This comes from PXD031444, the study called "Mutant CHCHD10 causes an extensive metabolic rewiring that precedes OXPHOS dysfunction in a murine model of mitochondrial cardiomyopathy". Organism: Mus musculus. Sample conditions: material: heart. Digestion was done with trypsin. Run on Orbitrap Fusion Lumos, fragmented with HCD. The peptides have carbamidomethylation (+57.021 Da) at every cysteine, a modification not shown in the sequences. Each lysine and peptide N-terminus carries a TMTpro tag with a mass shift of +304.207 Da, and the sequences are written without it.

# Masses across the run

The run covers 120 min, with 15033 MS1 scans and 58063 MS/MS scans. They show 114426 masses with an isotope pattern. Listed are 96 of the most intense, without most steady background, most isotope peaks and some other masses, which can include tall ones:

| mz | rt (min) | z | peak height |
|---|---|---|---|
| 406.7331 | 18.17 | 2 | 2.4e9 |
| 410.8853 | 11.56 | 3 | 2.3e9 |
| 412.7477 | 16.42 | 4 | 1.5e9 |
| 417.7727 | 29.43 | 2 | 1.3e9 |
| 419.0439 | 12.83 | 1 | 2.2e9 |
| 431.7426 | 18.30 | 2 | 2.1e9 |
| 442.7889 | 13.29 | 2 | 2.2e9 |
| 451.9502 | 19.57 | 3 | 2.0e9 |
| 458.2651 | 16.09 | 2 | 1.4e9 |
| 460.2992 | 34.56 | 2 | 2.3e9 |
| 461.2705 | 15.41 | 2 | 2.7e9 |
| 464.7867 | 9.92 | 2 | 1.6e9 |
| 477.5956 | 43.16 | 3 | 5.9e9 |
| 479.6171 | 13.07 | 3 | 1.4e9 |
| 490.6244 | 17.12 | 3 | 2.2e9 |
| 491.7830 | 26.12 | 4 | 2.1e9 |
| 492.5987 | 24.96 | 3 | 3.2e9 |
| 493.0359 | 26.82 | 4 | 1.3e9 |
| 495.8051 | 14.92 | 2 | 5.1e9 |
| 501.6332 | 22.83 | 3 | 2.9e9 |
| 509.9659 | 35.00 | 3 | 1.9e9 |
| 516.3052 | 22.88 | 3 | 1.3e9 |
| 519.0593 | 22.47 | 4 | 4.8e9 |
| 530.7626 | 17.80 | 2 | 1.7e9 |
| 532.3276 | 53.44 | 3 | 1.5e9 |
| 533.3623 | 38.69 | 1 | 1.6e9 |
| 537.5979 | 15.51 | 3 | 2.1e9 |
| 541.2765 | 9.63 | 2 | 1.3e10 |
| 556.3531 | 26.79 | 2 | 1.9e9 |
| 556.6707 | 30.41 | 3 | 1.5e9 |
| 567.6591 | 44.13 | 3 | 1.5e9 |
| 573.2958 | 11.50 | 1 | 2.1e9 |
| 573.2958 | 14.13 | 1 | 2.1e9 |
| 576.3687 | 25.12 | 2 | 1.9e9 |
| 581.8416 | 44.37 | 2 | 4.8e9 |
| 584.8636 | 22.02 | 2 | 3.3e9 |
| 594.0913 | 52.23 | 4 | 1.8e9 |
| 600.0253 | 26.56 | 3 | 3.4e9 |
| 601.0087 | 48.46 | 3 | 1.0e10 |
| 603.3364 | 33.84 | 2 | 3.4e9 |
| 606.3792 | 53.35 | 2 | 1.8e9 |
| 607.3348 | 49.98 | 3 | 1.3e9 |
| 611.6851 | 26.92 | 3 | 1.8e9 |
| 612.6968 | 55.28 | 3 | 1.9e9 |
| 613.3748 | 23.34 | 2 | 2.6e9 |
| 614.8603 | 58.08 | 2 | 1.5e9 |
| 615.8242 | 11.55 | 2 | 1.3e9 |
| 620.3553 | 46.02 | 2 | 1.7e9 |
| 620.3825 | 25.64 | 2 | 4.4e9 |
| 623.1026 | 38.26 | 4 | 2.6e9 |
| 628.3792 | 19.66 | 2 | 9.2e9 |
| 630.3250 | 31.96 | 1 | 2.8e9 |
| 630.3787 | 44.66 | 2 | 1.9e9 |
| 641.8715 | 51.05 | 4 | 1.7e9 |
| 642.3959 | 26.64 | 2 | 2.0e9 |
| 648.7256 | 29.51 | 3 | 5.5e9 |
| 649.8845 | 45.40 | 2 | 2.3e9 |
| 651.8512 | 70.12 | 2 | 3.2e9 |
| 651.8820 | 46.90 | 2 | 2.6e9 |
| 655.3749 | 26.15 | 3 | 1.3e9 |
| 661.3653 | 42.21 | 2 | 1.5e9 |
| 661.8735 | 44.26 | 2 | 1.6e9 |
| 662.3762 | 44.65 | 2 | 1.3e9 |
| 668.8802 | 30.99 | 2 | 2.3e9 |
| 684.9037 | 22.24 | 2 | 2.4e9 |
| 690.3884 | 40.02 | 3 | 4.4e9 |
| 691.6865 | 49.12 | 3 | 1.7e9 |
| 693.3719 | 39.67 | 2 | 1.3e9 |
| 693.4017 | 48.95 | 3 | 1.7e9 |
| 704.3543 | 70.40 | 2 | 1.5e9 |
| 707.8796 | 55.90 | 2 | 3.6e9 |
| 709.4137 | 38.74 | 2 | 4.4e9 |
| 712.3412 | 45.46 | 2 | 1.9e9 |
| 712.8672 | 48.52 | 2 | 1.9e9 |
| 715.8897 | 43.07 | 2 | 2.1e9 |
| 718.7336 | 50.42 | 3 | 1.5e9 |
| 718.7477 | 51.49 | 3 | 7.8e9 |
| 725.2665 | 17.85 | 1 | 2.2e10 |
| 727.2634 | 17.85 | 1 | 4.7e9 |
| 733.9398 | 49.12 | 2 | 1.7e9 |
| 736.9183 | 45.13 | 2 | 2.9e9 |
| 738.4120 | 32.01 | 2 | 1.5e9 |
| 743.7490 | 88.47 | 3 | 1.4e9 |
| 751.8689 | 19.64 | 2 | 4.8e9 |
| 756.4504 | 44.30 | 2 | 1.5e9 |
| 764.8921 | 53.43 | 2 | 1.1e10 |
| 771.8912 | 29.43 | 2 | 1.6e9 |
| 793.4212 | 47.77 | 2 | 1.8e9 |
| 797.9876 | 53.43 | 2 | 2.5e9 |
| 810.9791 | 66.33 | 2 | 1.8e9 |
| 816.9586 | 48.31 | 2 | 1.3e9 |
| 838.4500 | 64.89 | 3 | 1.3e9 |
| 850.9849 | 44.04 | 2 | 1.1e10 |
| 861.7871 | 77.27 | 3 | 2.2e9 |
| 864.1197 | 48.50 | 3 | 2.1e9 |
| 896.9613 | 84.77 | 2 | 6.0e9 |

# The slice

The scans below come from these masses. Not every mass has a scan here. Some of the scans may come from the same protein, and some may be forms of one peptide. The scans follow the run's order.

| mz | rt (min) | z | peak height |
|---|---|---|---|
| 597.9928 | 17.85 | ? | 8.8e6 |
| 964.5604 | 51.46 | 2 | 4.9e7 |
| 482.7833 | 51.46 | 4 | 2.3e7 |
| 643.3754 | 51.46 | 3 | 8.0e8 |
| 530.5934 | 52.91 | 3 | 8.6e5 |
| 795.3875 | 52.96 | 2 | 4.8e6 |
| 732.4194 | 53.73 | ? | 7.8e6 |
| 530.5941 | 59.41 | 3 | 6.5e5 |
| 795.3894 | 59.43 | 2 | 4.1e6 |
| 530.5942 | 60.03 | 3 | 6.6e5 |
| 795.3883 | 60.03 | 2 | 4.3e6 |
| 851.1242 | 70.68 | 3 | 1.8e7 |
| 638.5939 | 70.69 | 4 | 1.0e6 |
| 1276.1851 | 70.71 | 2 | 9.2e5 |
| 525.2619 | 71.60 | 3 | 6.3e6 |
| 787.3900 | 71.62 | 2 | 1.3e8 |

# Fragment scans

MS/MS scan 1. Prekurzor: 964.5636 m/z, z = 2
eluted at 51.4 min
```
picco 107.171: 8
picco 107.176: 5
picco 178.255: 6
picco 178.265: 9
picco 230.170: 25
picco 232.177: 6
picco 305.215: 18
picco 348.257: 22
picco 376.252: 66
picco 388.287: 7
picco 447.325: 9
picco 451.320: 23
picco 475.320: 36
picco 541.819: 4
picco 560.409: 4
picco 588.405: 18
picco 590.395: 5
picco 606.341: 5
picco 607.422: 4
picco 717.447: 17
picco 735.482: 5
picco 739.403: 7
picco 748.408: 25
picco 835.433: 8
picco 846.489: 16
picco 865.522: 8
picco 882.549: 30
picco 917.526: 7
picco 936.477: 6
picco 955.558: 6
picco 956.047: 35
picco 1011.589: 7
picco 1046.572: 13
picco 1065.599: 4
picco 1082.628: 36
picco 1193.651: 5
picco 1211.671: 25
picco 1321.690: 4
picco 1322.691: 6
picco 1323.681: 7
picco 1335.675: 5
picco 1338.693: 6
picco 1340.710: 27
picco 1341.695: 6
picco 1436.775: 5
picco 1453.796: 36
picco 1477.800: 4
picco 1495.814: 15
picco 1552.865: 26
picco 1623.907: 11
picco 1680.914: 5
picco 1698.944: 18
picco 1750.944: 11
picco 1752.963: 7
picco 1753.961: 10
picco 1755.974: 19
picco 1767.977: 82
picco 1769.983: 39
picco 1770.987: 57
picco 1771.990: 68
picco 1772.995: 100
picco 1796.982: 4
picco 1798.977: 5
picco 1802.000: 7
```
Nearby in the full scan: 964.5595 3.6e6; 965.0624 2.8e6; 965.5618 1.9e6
Candidate sequences:
  AVLEEAEFQRK (99%)
Fragment assignments: b1 376.252, b2 475.320, y9 1453.796, y6 1082.628, parent-NH3^2+ 956.047, y4 882.549, y8 1340.710, y10 1552.865, y7 1211.671, y1 451.320, a1 348.257, intact tag 305.215, b3 588.405, b4 717.447, b5 846.489, b7 1046.572, a2 447.325, y4-NH3 865.522, b6 917.526, y8-NH3 1323.681, y5 1011.589, b10^2+ 739.403, parent-H2O^2+ 955.558, b9 isotope 1322.691, y3 735.482, y7^2+ 606.341, y9-NH3 1436.775, y2-NH3 590.395, b10 1477.800, y6-NH3 1065.599, b9 1321.690, y2 607.422, a3 560.409, y6^2+ 541.819

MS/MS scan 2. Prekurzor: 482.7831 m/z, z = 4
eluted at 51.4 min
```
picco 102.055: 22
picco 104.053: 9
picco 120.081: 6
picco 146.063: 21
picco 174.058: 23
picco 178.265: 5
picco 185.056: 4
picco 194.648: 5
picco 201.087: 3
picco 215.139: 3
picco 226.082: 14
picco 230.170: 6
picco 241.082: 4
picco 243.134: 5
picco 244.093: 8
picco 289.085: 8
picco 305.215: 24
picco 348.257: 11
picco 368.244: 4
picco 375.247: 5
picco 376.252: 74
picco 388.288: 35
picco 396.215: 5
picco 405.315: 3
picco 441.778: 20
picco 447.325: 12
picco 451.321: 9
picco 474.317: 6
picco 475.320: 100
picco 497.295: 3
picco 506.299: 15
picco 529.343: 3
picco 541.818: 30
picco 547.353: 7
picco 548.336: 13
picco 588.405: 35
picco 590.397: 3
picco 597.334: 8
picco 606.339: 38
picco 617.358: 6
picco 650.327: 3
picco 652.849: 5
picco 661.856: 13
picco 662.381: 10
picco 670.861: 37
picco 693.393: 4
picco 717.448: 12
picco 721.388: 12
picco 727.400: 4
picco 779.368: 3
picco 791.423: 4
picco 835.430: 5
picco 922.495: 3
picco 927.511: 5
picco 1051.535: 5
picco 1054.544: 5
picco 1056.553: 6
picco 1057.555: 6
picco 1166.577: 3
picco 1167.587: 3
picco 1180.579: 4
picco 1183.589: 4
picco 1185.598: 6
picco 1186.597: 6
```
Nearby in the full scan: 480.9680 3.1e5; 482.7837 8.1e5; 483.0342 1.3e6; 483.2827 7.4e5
The same neutral mass as scan 1, at another charge and at about the same time. The peaks in common include that scan's b1, b2, b3, b4, y1, y6^2+ and y7^2+.
Candidate sequences:
  AVLEEAEFQRK (99%)
Fragment assignments: b2 475.320, b1 376.252, y7^2+ 606.339, y8^2+ 670.861, b3 588.405, y6^2+ 541.818, intact tag 305.215, immonium E 102.055, y4^2+ 441.778, y5^2+ 506.299, y8-H2O^2+ 661.856, a2 447.325, b4 717.448, a1 348.257, y1 451.321, y7-H2O^2+ 597.334, immonium F 120.081, int(LE) 243.134, y9^2+ 727.400, y3^2+ 368.244, int(LE-CO) 215.139, int(EA) 201.087, y5-H2O^2+ 497.295, y2-NH3 590.397

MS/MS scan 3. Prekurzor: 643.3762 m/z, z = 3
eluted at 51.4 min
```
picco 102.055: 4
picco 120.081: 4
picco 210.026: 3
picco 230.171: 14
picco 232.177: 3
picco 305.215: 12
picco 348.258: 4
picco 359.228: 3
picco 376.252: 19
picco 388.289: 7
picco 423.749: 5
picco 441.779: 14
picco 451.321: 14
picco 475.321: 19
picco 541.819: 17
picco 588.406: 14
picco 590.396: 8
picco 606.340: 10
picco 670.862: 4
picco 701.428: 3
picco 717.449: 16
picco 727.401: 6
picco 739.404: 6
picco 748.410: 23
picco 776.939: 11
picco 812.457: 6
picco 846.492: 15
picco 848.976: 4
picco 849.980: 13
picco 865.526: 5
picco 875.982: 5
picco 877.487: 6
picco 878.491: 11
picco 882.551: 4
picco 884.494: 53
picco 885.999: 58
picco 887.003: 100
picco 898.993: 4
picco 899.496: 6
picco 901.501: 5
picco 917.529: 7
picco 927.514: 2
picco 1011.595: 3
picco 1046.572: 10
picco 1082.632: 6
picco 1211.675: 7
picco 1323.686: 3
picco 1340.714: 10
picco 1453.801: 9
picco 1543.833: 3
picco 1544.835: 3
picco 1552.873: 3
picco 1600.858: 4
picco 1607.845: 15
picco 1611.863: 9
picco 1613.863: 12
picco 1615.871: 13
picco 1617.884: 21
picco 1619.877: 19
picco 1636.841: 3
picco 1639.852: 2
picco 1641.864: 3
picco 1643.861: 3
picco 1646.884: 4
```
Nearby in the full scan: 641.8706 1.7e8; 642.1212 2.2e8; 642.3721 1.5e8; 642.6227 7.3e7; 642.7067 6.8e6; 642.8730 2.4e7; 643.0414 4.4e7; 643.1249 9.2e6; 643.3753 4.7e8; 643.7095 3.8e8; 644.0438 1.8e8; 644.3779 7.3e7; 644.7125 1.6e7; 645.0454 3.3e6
Same neutral mass as scan 2, in a different charge state and at about the same time. Recurring here: scan 2's b3, b4, y1, y4^2+, y6^2+, y7^2+, y8^2+ and y9^2+.
Candidate sequences:
  AVLEEAEFQRK (99%)
Fragment assignments: b1 376.252, b2 475.321, y6^2+ 541.819, b4 717.449, b5 846.492, y1 451.321, b3 588.406, y4^2+ 441.779, intact tag 305.215, y10^2+ 776.939, b7 1046.572, y8 1340.714, y7^2+ 606.340, y9 1453.801, y2-NH3 590.396, b6 917.529, y7 1211.675, y9^2+ 727.401, y6 1082.632, b10^2+ 739.404, y4-NH3 865.526, immonium F 120.081, a1 348.258, immonium E 102.055, y4 882.551, y8^2+ 670.862, y10 1552.873, y5 1011.595, y8-NH3 1323.686

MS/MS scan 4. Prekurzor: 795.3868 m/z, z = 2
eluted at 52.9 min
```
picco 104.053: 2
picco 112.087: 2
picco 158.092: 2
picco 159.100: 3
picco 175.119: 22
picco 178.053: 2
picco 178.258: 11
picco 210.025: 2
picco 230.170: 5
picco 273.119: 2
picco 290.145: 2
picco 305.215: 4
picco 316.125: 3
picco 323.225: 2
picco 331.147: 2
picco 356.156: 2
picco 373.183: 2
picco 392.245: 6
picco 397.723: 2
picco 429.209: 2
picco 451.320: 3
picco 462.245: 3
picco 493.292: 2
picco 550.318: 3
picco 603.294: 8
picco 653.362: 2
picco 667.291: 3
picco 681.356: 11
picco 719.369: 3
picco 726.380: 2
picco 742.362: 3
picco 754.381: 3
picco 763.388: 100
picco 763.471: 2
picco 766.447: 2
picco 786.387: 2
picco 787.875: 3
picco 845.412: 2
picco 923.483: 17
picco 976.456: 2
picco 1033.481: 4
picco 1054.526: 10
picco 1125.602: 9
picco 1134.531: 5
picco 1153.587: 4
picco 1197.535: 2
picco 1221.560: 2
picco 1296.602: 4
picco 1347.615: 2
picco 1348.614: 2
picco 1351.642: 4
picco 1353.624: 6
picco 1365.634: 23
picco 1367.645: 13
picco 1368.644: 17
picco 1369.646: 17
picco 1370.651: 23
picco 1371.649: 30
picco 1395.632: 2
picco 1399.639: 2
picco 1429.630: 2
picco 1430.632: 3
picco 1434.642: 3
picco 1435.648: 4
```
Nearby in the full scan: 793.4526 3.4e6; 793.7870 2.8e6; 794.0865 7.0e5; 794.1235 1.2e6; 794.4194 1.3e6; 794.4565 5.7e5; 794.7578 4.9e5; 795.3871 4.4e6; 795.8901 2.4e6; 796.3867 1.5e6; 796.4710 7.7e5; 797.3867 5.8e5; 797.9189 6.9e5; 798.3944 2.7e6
Candidate sequences:
  STGMIEMVM[Oxidation]DR (99%)
Fragment assignments: parent-CH4SO^2+ 763.388, y1 175.119, b6 923.483, b4 681.356, b7 1054.526, a8 1125.602, y5-CH4SO 603.294, b1 392.245, y10-CH4SO 1134.531, intact tag 305.215, b8 1153.587, y9-CH4SO 1033.481, b3 550.318, y5 667.291, b2 493.292, a4 653.362, y8-CH4SO 976.456, parent-H2O^2+ 786.387, immonium M 104.053, y3-CH4SO 373.183, y2 290.145, y2-NH3 273.119, y1-NH3 158.092, immonium R-NH3 112.087

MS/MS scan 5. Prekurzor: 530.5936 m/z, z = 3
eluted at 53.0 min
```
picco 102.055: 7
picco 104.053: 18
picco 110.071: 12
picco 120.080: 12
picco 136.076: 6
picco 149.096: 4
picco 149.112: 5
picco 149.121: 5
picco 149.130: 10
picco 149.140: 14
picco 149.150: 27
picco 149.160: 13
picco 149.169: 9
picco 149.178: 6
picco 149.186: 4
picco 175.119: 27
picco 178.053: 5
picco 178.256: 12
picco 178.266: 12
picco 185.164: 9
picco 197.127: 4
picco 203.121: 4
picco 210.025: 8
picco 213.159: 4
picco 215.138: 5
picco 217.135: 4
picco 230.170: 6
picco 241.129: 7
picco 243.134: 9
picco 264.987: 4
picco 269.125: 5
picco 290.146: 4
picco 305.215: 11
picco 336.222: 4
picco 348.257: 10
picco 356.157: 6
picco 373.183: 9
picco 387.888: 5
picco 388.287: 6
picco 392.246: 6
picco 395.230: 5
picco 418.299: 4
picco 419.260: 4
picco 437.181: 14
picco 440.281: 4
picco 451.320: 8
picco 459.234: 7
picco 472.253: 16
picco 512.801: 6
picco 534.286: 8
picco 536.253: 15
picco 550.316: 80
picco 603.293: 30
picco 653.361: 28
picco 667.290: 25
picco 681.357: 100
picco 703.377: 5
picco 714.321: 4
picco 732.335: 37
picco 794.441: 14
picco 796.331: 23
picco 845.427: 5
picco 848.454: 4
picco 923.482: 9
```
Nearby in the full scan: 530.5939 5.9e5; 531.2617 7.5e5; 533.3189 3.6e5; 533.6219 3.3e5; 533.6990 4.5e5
The same neutral mass as scan 4, at another charge and at about the same time. Recurring here: that scan's b1, b3, b4, b6, y1, y2 and y5.
Candidate sequences:
  STGMIEMVM[Oxidation]DR (99%)
Fragment assignments: b4 681.357, b3 550.316, y6-CH4SO 732.335, y5-CH4SO 603.293, a4 653.361, y1 175.119, y5 667.290, y6 796.331, immonium M 104.053, y4-CH4SO 472.253, y4 536.253, b5 794.441, y3 437.181, intact tag 305.215, b6 923.482, int(IE) 243.134, y3-CH4SO 373.183, immonium E 102.055, b1 392.246, int(IE-CO) 215.138, y2 290.146

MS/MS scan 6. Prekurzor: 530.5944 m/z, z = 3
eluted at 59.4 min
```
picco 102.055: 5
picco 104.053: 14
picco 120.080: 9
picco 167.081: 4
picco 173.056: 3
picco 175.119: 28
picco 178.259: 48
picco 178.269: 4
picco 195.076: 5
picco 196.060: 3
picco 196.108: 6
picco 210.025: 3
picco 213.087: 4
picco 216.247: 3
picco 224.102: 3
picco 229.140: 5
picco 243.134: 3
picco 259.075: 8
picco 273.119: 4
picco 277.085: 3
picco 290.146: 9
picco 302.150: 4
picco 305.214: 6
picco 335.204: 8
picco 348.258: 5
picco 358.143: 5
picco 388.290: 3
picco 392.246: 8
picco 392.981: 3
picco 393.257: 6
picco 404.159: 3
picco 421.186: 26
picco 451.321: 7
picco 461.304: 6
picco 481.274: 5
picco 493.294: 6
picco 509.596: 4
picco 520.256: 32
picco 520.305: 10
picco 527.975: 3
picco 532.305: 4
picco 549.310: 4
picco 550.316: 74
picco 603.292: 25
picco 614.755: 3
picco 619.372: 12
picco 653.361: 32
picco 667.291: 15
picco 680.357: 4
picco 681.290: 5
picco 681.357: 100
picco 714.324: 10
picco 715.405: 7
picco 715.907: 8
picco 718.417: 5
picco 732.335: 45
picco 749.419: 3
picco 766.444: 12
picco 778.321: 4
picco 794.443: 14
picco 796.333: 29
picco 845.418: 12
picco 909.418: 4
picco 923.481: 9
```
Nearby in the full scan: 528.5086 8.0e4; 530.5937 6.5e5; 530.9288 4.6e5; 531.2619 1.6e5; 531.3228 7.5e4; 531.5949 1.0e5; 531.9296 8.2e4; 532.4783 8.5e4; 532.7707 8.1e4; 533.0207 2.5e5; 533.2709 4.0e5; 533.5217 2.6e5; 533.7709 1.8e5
The same neutral mass as scan 4, in a different charge state, but 6 min later. A modification may sit on another residue here, which would move the fragments between the two sites. Shared peaks include that scan's b1, b2, b3, b4, b6, y1, y2 and y5.
Candidate sequences:
  STGMIEM[Oxidation]VMDR (99%)
Fragment assignments: b4 681.357, b3 550.316, y6-CH4SO 732.335, a4 653.361, y4 520.256, y6 796.333, y1 175.119, y3 421.186, y5-CH4SO 603.292, y5 667.291, immonium M 104.053, b5 794.443, a5 766.444, y7-CH4SO 845.418, y2 290.146, b6 923.481, int(EM[Oxidation]-H2O) 259.075, b1 392.246, intact tag 305.214, b2 493.294, immonium E 102.055, b3-H2O 532.305, y6-H2O 778.321, y7 909.418, y2-NH3 273.119, int(IE) 243.134, int(EM[Oxidation]) 277.085, y3-NH3 404.159

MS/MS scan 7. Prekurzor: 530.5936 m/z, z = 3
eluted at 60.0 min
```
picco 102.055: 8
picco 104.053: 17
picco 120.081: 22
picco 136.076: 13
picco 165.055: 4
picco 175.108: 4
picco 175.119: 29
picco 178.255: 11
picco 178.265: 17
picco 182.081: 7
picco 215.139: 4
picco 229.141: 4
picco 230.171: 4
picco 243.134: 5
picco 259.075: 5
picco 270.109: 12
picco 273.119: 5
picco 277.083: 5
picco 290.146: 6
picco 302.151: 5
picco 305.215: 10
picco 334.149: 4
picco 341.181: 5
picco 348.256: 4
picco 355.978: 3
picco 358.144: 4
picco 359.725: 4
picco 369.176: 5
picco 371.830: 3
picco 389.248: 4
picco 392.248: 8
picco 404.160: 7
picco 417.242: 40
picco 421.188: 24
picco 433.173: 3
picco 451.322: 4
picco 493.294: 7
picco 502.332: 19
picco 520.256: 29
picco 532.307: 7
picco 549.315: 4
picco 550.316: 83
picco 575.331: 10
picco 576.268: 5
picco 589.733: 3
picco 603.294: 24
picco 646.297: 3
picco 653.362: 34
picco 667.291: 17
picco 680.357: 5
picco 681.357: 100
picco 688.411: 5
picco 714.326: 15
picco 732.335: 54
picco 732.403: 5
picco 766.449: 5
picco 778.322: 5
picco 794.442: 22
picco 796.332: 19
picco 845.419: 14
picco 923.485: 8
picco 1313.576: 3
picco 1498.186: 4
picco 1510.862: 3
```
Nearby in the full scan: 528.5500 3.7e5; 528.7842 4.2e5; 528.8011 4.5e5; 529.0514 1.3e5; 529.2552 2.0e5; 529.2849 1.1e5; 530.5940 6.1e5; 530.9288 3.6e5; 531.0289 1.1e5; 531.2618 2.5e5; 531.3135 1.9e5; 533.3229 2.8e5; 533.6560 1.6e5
The same precursor as scan 5, but 7 min later. A modification may sit on another residue here, which would move the fragments between the two sites. Recurring here: that scan's b3, b4, b5, b6, y1, y2, y5 and y6.
Candidate sequences:
  STGMIEM[Oxidation]VMDR (99%)
Fragment assignments: b4 681.357, b3 550.316, y6-CH4SO 732.335, a4 653.362, y1 175.119, y4 520.256, y3 421.188, y5-CH4SO 603.294, b5 794.442, y6 796.332, immonium M 104.053, y5 667.291, y7-CH4SO 845.419, intact tag 305.215, immonium E 102.055, b6 923.485, b1 392.248, b2 493.294, y3-NH3 404.160, b3-H2O 532.307, y2 290.146, y2-NH3 273.119, y5-CH4SO^2+ 302.151, int(EM[Oxidation]-H2O) 259.075, int(EM[Oxidation]) 277.083, y6-H2O 778.322, a5 766.449, int(IE) 243.134, int(IE-CO) 215.139, y5^2+ 334.149

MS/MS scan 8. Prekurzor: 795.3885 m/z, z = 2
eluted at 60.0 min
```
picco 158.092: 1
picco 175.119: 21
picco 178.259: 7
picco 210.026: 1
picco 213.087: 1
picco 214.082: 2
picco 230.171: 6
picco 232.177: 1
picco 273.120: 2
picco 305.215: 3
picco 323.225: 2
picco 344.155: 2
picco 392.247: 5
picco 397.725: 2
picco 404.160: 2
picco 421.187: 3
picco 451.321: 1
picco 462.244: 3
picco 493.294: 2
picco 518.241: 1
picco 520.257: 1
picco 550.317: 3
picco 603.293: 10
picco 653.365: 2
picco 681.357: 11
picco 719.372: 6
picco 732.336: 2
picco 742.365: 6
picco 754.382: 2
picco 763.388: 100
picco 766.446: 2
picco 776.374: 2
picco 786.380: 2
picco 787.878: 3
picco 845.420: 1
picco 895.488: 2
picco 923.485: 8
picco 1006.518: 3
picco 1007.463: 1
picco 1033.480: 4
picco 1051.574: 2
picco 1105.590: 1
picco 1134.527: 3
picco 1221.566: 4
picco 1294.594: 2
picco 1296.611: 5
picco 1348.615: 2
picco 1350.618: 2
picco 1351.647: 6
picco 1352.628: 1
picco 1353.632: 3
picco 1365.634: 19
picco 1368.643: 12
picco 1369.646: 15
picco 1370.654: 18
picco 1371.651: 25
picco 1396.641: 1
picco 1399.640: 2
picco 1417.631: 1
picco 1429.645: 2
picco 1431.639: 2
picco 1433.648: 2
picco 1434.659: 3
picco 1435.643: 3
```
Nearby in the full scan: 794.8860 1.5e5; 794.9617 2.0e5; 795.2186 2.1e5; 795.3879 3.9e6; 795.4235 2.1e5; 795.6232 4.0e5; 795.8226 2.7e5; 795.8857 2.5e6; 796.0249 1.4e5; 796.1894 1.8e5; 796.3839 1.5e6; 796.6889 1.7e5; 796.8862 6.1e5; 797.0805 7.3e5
The same neutral mass as scan 6, in a different charge state. The peaks in common include that scan's b1, b2, b3, b4, b6, y1, y3 and y4.
Candidate sequences:
  STGMIEM[Oxidation]VMDR (99%)
Fragment assignments: parent-CH4SO^2+ 763.388, y1 175.119, b4 681.357, y5-CH4SO 603.293, b6 923.485, b1 392.247, y9-CH4SO 1033.480, b7-CH4SO 1006.518, y10-CH4SO 1134.527, intact tag 305.215, b3 550.317, y3 421.187, b2 493.294, a6 895.488, parent-H2O^2+ 786.380, y3-NH3 404.160, y2-NH3 273.120, y6-CH4SO 732.336, a4 653.365, b8-CH4SO 1105.590, y1-NH3 158.092, y4 520.257, y7-CH4SO 845.420

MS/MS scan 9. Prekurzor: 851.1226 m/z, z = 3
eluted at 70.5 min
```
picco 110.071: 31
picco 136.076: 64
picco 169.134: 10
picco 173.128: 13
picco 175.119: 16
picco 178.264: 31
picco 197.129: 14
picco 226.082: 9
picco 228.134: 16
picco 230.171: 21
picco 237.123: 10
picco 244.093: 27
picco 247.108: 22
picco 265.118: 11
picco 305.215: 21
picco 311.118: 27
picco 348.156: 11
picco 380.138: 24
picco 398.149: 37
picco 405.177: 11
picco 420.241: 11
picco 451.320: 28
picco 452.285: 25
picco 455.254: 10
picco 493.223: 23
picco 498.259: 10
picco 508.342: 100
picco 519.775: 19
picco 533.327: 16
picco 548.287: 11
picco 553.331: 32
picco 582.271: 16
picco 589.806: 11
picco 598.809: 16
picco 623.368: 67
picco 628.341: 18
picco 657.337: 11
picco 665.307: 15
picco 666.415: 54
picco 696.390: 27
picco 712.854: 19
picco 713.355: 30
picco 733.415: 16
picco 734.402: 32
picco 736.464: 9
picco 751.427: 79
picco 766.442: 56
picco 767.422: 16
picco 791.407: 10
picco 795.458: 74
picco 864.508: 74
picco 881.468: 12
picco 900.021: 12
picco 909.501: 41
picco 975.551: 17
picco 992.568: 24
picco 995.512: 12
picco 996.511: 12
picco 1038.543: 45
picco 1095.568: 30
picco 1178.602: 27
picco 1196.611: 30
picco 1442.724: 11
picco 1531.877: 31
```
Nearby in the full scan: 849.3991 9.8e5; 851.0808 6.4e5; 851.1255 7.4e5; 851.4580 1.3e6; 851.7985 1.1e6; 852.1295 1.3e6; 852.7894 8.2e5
Candidate sequences:
  FTIENEGTYTVQIQDGK (99%)
Fragment assignments: y2 508.342, y4 751.427, y5 864.508, b4 795.458, y3 623.368, immonium Y 136.076, b3 666.415, b6 1038.543, b5 909.501, b2 553.331, y4-NH3 734.402, b7 1095.568, b8 1196.611, y1 451.320, b8-H2O 1178.602, int(EN) 244.093, b1 452.285, y6 992.568, int(TY-H2O) 247.108, intact tag 305.215, y6-NH3 975.551, y4-H2O 733.415, int(VQ) 228.134, int(TY) 265.118, b10-H2O 1442.724, int(TY-CO) 237.123, int(EN-H2O) 226.082

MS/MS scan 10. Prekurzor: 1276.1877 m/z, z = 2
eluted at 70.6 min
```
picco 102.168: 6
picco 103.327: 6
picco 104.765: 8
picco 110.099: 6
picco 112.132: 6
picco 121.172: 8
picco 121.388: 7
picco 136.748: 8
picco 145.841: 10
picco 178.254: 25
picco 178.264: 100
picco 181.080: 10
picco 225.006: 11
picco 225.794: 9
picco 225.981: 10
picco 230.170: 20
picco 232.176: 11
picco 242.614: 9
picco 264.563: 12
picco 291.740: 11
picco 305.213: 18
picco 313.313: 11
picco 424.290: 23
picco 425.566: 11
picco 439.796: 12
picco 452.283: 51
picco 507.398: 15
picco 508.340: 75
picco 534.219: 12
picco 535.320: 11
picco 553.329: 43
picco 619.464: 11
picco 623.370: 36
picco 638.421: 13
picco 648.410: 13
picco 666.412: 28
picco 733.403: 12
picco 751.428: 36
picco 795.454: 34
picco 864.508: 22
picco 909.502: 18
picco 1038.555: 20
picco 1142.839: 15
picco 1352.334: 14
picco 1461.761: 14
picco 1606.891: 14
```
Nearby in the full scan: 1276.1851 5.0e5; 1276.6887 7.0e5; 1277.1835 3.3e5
The same neutral mass as scan 9, in a different charge state and at about the same time. The peaks in common include scan 9's b3, b4, b5, b6, y2, y3, y4 and y5.
Candidate sequences:
  FTIENEGTYTVQIQDGK (99%)
Fragment assignments: y2 508.340, b1 452.283, b2 553.329, y3 623.370, y4 751.428, b4 795.454, b3 666.412, a1 424.290, y5 864.508, b6 1038.555, intact tag 305.213, b5 909.502, b3-H2O 648.410, a3 638.421, b2-H2O 535.320

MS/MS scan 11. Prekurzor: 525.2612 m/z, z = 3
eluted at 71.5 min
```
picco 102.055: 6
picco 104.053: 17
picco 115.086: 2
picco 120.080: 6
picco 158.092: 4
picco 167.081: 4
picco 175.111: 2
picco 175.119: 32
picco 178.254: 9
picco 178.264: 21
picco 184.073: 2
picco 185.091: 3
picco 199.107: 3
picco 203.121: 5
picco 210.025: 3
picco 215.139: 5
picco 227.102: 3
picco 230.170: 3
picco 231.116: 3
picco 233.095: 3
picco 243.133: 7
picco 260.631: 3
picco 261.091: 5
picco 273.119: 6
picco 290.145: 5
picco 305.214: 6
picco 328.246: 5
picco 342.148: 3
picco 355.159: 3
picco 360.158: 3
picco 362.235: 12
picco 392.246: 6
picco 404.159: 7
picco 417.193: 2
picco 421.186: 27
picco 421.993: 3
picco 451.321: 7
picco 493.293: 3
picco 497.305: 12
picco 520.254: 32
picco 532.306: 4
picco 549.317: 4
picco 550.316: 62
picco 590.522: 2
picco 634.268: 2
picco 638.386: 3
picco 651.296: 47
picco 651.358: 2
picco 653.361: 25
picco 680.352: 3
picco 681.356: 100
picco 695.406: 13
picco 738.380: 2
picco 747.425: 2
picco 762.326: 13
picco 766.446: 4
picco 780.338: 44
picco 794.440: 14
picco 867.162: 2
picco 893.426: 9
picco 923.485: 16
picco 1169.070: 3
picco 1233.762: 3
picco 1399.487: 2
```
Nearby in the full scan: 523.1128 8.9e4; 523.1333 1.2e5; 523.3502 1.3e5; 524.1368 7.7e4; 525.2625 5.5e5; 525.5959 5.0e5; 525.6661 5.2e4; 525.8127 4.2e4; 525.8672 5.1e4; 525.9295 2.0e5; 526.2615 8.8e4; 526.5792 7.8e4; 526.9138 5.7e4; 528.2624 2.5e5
Compared with scan 5, this peptide measures about 16.00 Da lighter. Shared peaks include scan 5's b1, b3, b4, b5, b6, y1 and y2. Shifted by that mass: that scan's y3 to 421.186, y4 to 520.254, y5 to 651.296, y6 to 780.338.
Candidate sequences:
  STGMIEMVMDR (99%)
Fragment assignments: b4 681.356, b3 550.316, y5 651.296, y6 780.338, y1 175.119, y4 520.254, y3 421.186, a4 653.361, immonium M 104.053, b6 923.485, b5 794.440, y6-H2O 762.326, y7 893.426, y3-NH3 404.159, int(IE) 243.133, immonium E 102.055, b1 392.246, y2-NH3 273.119, intact tag 305.214, int(IE-CO) 215.139, int(EM) 261.091, int(MV-CO) 203.121, y2 290.145, a5 766.446, y1-NH3 158.092, b3-H2O 532.306, int(EMV-H2O) 342.148, b2 493.293, int(MV) 231.116, int(EM-CO) 233.095, int(EMV) 360.158, y4^2+ 260.631, y5-NH3 634.268

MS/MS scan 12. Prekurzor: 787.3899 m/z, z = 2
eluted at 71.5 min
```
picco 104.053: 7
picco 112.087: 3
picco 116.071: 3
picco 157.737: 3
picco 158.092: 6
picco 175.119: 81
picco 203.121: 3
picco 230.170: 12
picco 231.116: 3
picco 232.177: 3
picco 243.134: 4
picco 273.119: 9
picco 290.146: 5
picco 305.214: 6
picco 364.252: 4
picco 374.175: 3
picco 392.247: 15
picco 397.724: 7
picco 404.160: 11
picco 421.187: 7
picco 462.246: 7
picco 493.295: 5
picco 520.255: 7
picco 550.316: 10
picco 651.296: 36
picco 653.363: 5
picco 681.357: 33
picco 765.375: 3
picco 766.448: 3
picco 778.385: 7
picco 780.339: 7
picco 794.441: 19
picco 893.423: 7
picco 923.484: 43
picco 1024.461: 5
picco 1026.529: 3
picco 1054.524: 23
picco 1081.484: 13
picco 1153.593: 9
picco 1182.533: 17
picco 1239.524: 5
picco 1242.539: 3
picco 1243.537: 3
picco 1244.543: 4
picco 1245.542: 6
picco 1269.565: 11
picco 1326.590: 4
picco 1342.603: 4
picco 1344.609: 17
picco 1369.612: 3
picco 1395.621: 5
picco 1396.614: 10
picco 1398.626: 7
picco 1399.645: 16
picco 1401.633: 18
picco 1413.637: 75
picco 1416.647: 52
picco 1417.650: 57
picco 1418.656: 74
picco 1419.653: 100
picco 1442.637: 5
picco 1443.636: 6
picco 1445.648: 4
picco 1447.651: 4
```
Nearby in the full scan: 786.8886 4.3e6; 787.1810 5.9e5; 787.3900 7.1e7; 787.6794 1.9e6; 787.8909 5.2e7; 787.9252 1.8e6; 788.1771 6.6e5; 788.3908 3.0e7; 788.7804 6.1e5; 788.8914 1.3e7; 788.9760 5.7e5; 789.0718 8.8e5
The same neutral mass as scan 11, in a different charge state and at about the same time. Recurring here: that scan's b6, y1, y2, y3, y4, y5, y6 and y7.
Candidate sequences:
  STGMIEMVMDR (99%)
Fragment assignments: y1 175.119, b6 923.484, y5 651.296, b4 681.357, b7 1054.524, b5 794.441, y10 1182.533, b1 392.247, y9 1081.484, y3-NH3 404.160, b3 550.316, b8 1153.593, y2-NH3 273.119, y7 893.423, parent-H2O^2+ 778.385, y6 780.339, immonium M 104.053, y3 421.187, y4 520.255, intact tag 305.214, y1-NH3 158.092, b2 493.295, a4 653.363, y2 290.146, y8 1024.461, a1 364.252, int(IE) 243.134, immonium R-NH3 112.087, int(MIE) 374.175, a5 766.448, int(MV) 231.116, int(MV-CO) 203.121, a7 1026.529

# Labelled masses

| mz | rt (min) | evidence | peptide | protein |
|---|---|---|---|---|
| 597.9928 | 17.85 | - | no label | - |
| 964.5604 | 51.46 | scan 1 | AVLEEAEFQRK | Myom2 |
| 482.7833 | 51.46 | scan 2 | AVLEEAEFQRK | Myom2 |
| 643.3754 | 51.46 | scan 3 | AVLEEAEFQRK | Myom2 |
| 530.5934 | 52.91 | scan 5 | STGMIEMVM[Oxidation]DR | Myom2 |
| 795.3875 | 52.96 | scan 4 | STGMIEMVM[Oxidation]DR | Myom2 |
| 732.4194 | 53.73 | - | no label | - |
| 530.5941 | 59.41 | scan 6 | STGMIEM[Oxidation]VMDR | Myom2 |
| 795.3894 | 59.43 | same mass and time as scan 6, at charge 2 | STGMIEM[Oxidation]VMDR | Myom2 |
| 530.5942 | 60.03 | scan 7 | STGMIEM[Oxidation]VMDR | Myom2 |
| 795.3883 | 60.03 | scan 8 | STGMIEM[Oxidation]VMDR | Myom2 |
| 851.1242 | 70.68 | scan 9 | FTIENEGTYTVQIQDGK | Myom2 |
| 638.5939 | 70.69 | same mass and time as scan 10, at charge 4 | FTIENEGTYTVQIQDGK | Myom2 |
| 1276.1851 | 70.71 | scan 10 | FTIENEGTYTVQIQDGK | Myom2 |
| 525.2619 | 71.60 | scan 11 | STGMIEMVMDR | Myom2 |
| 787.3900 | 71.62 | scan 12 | STGMIEMVMDR | Myom2 |

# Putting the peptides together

- Scans 1, 2, 3, 4, 5, 6, 7, 8, 9, 10, 11 and 12: 3 peptides of Myomesin 2 (Myom2, Q14BI5). These scans cover residues 1069-1096 and 1112-1122 of its 1463 residues.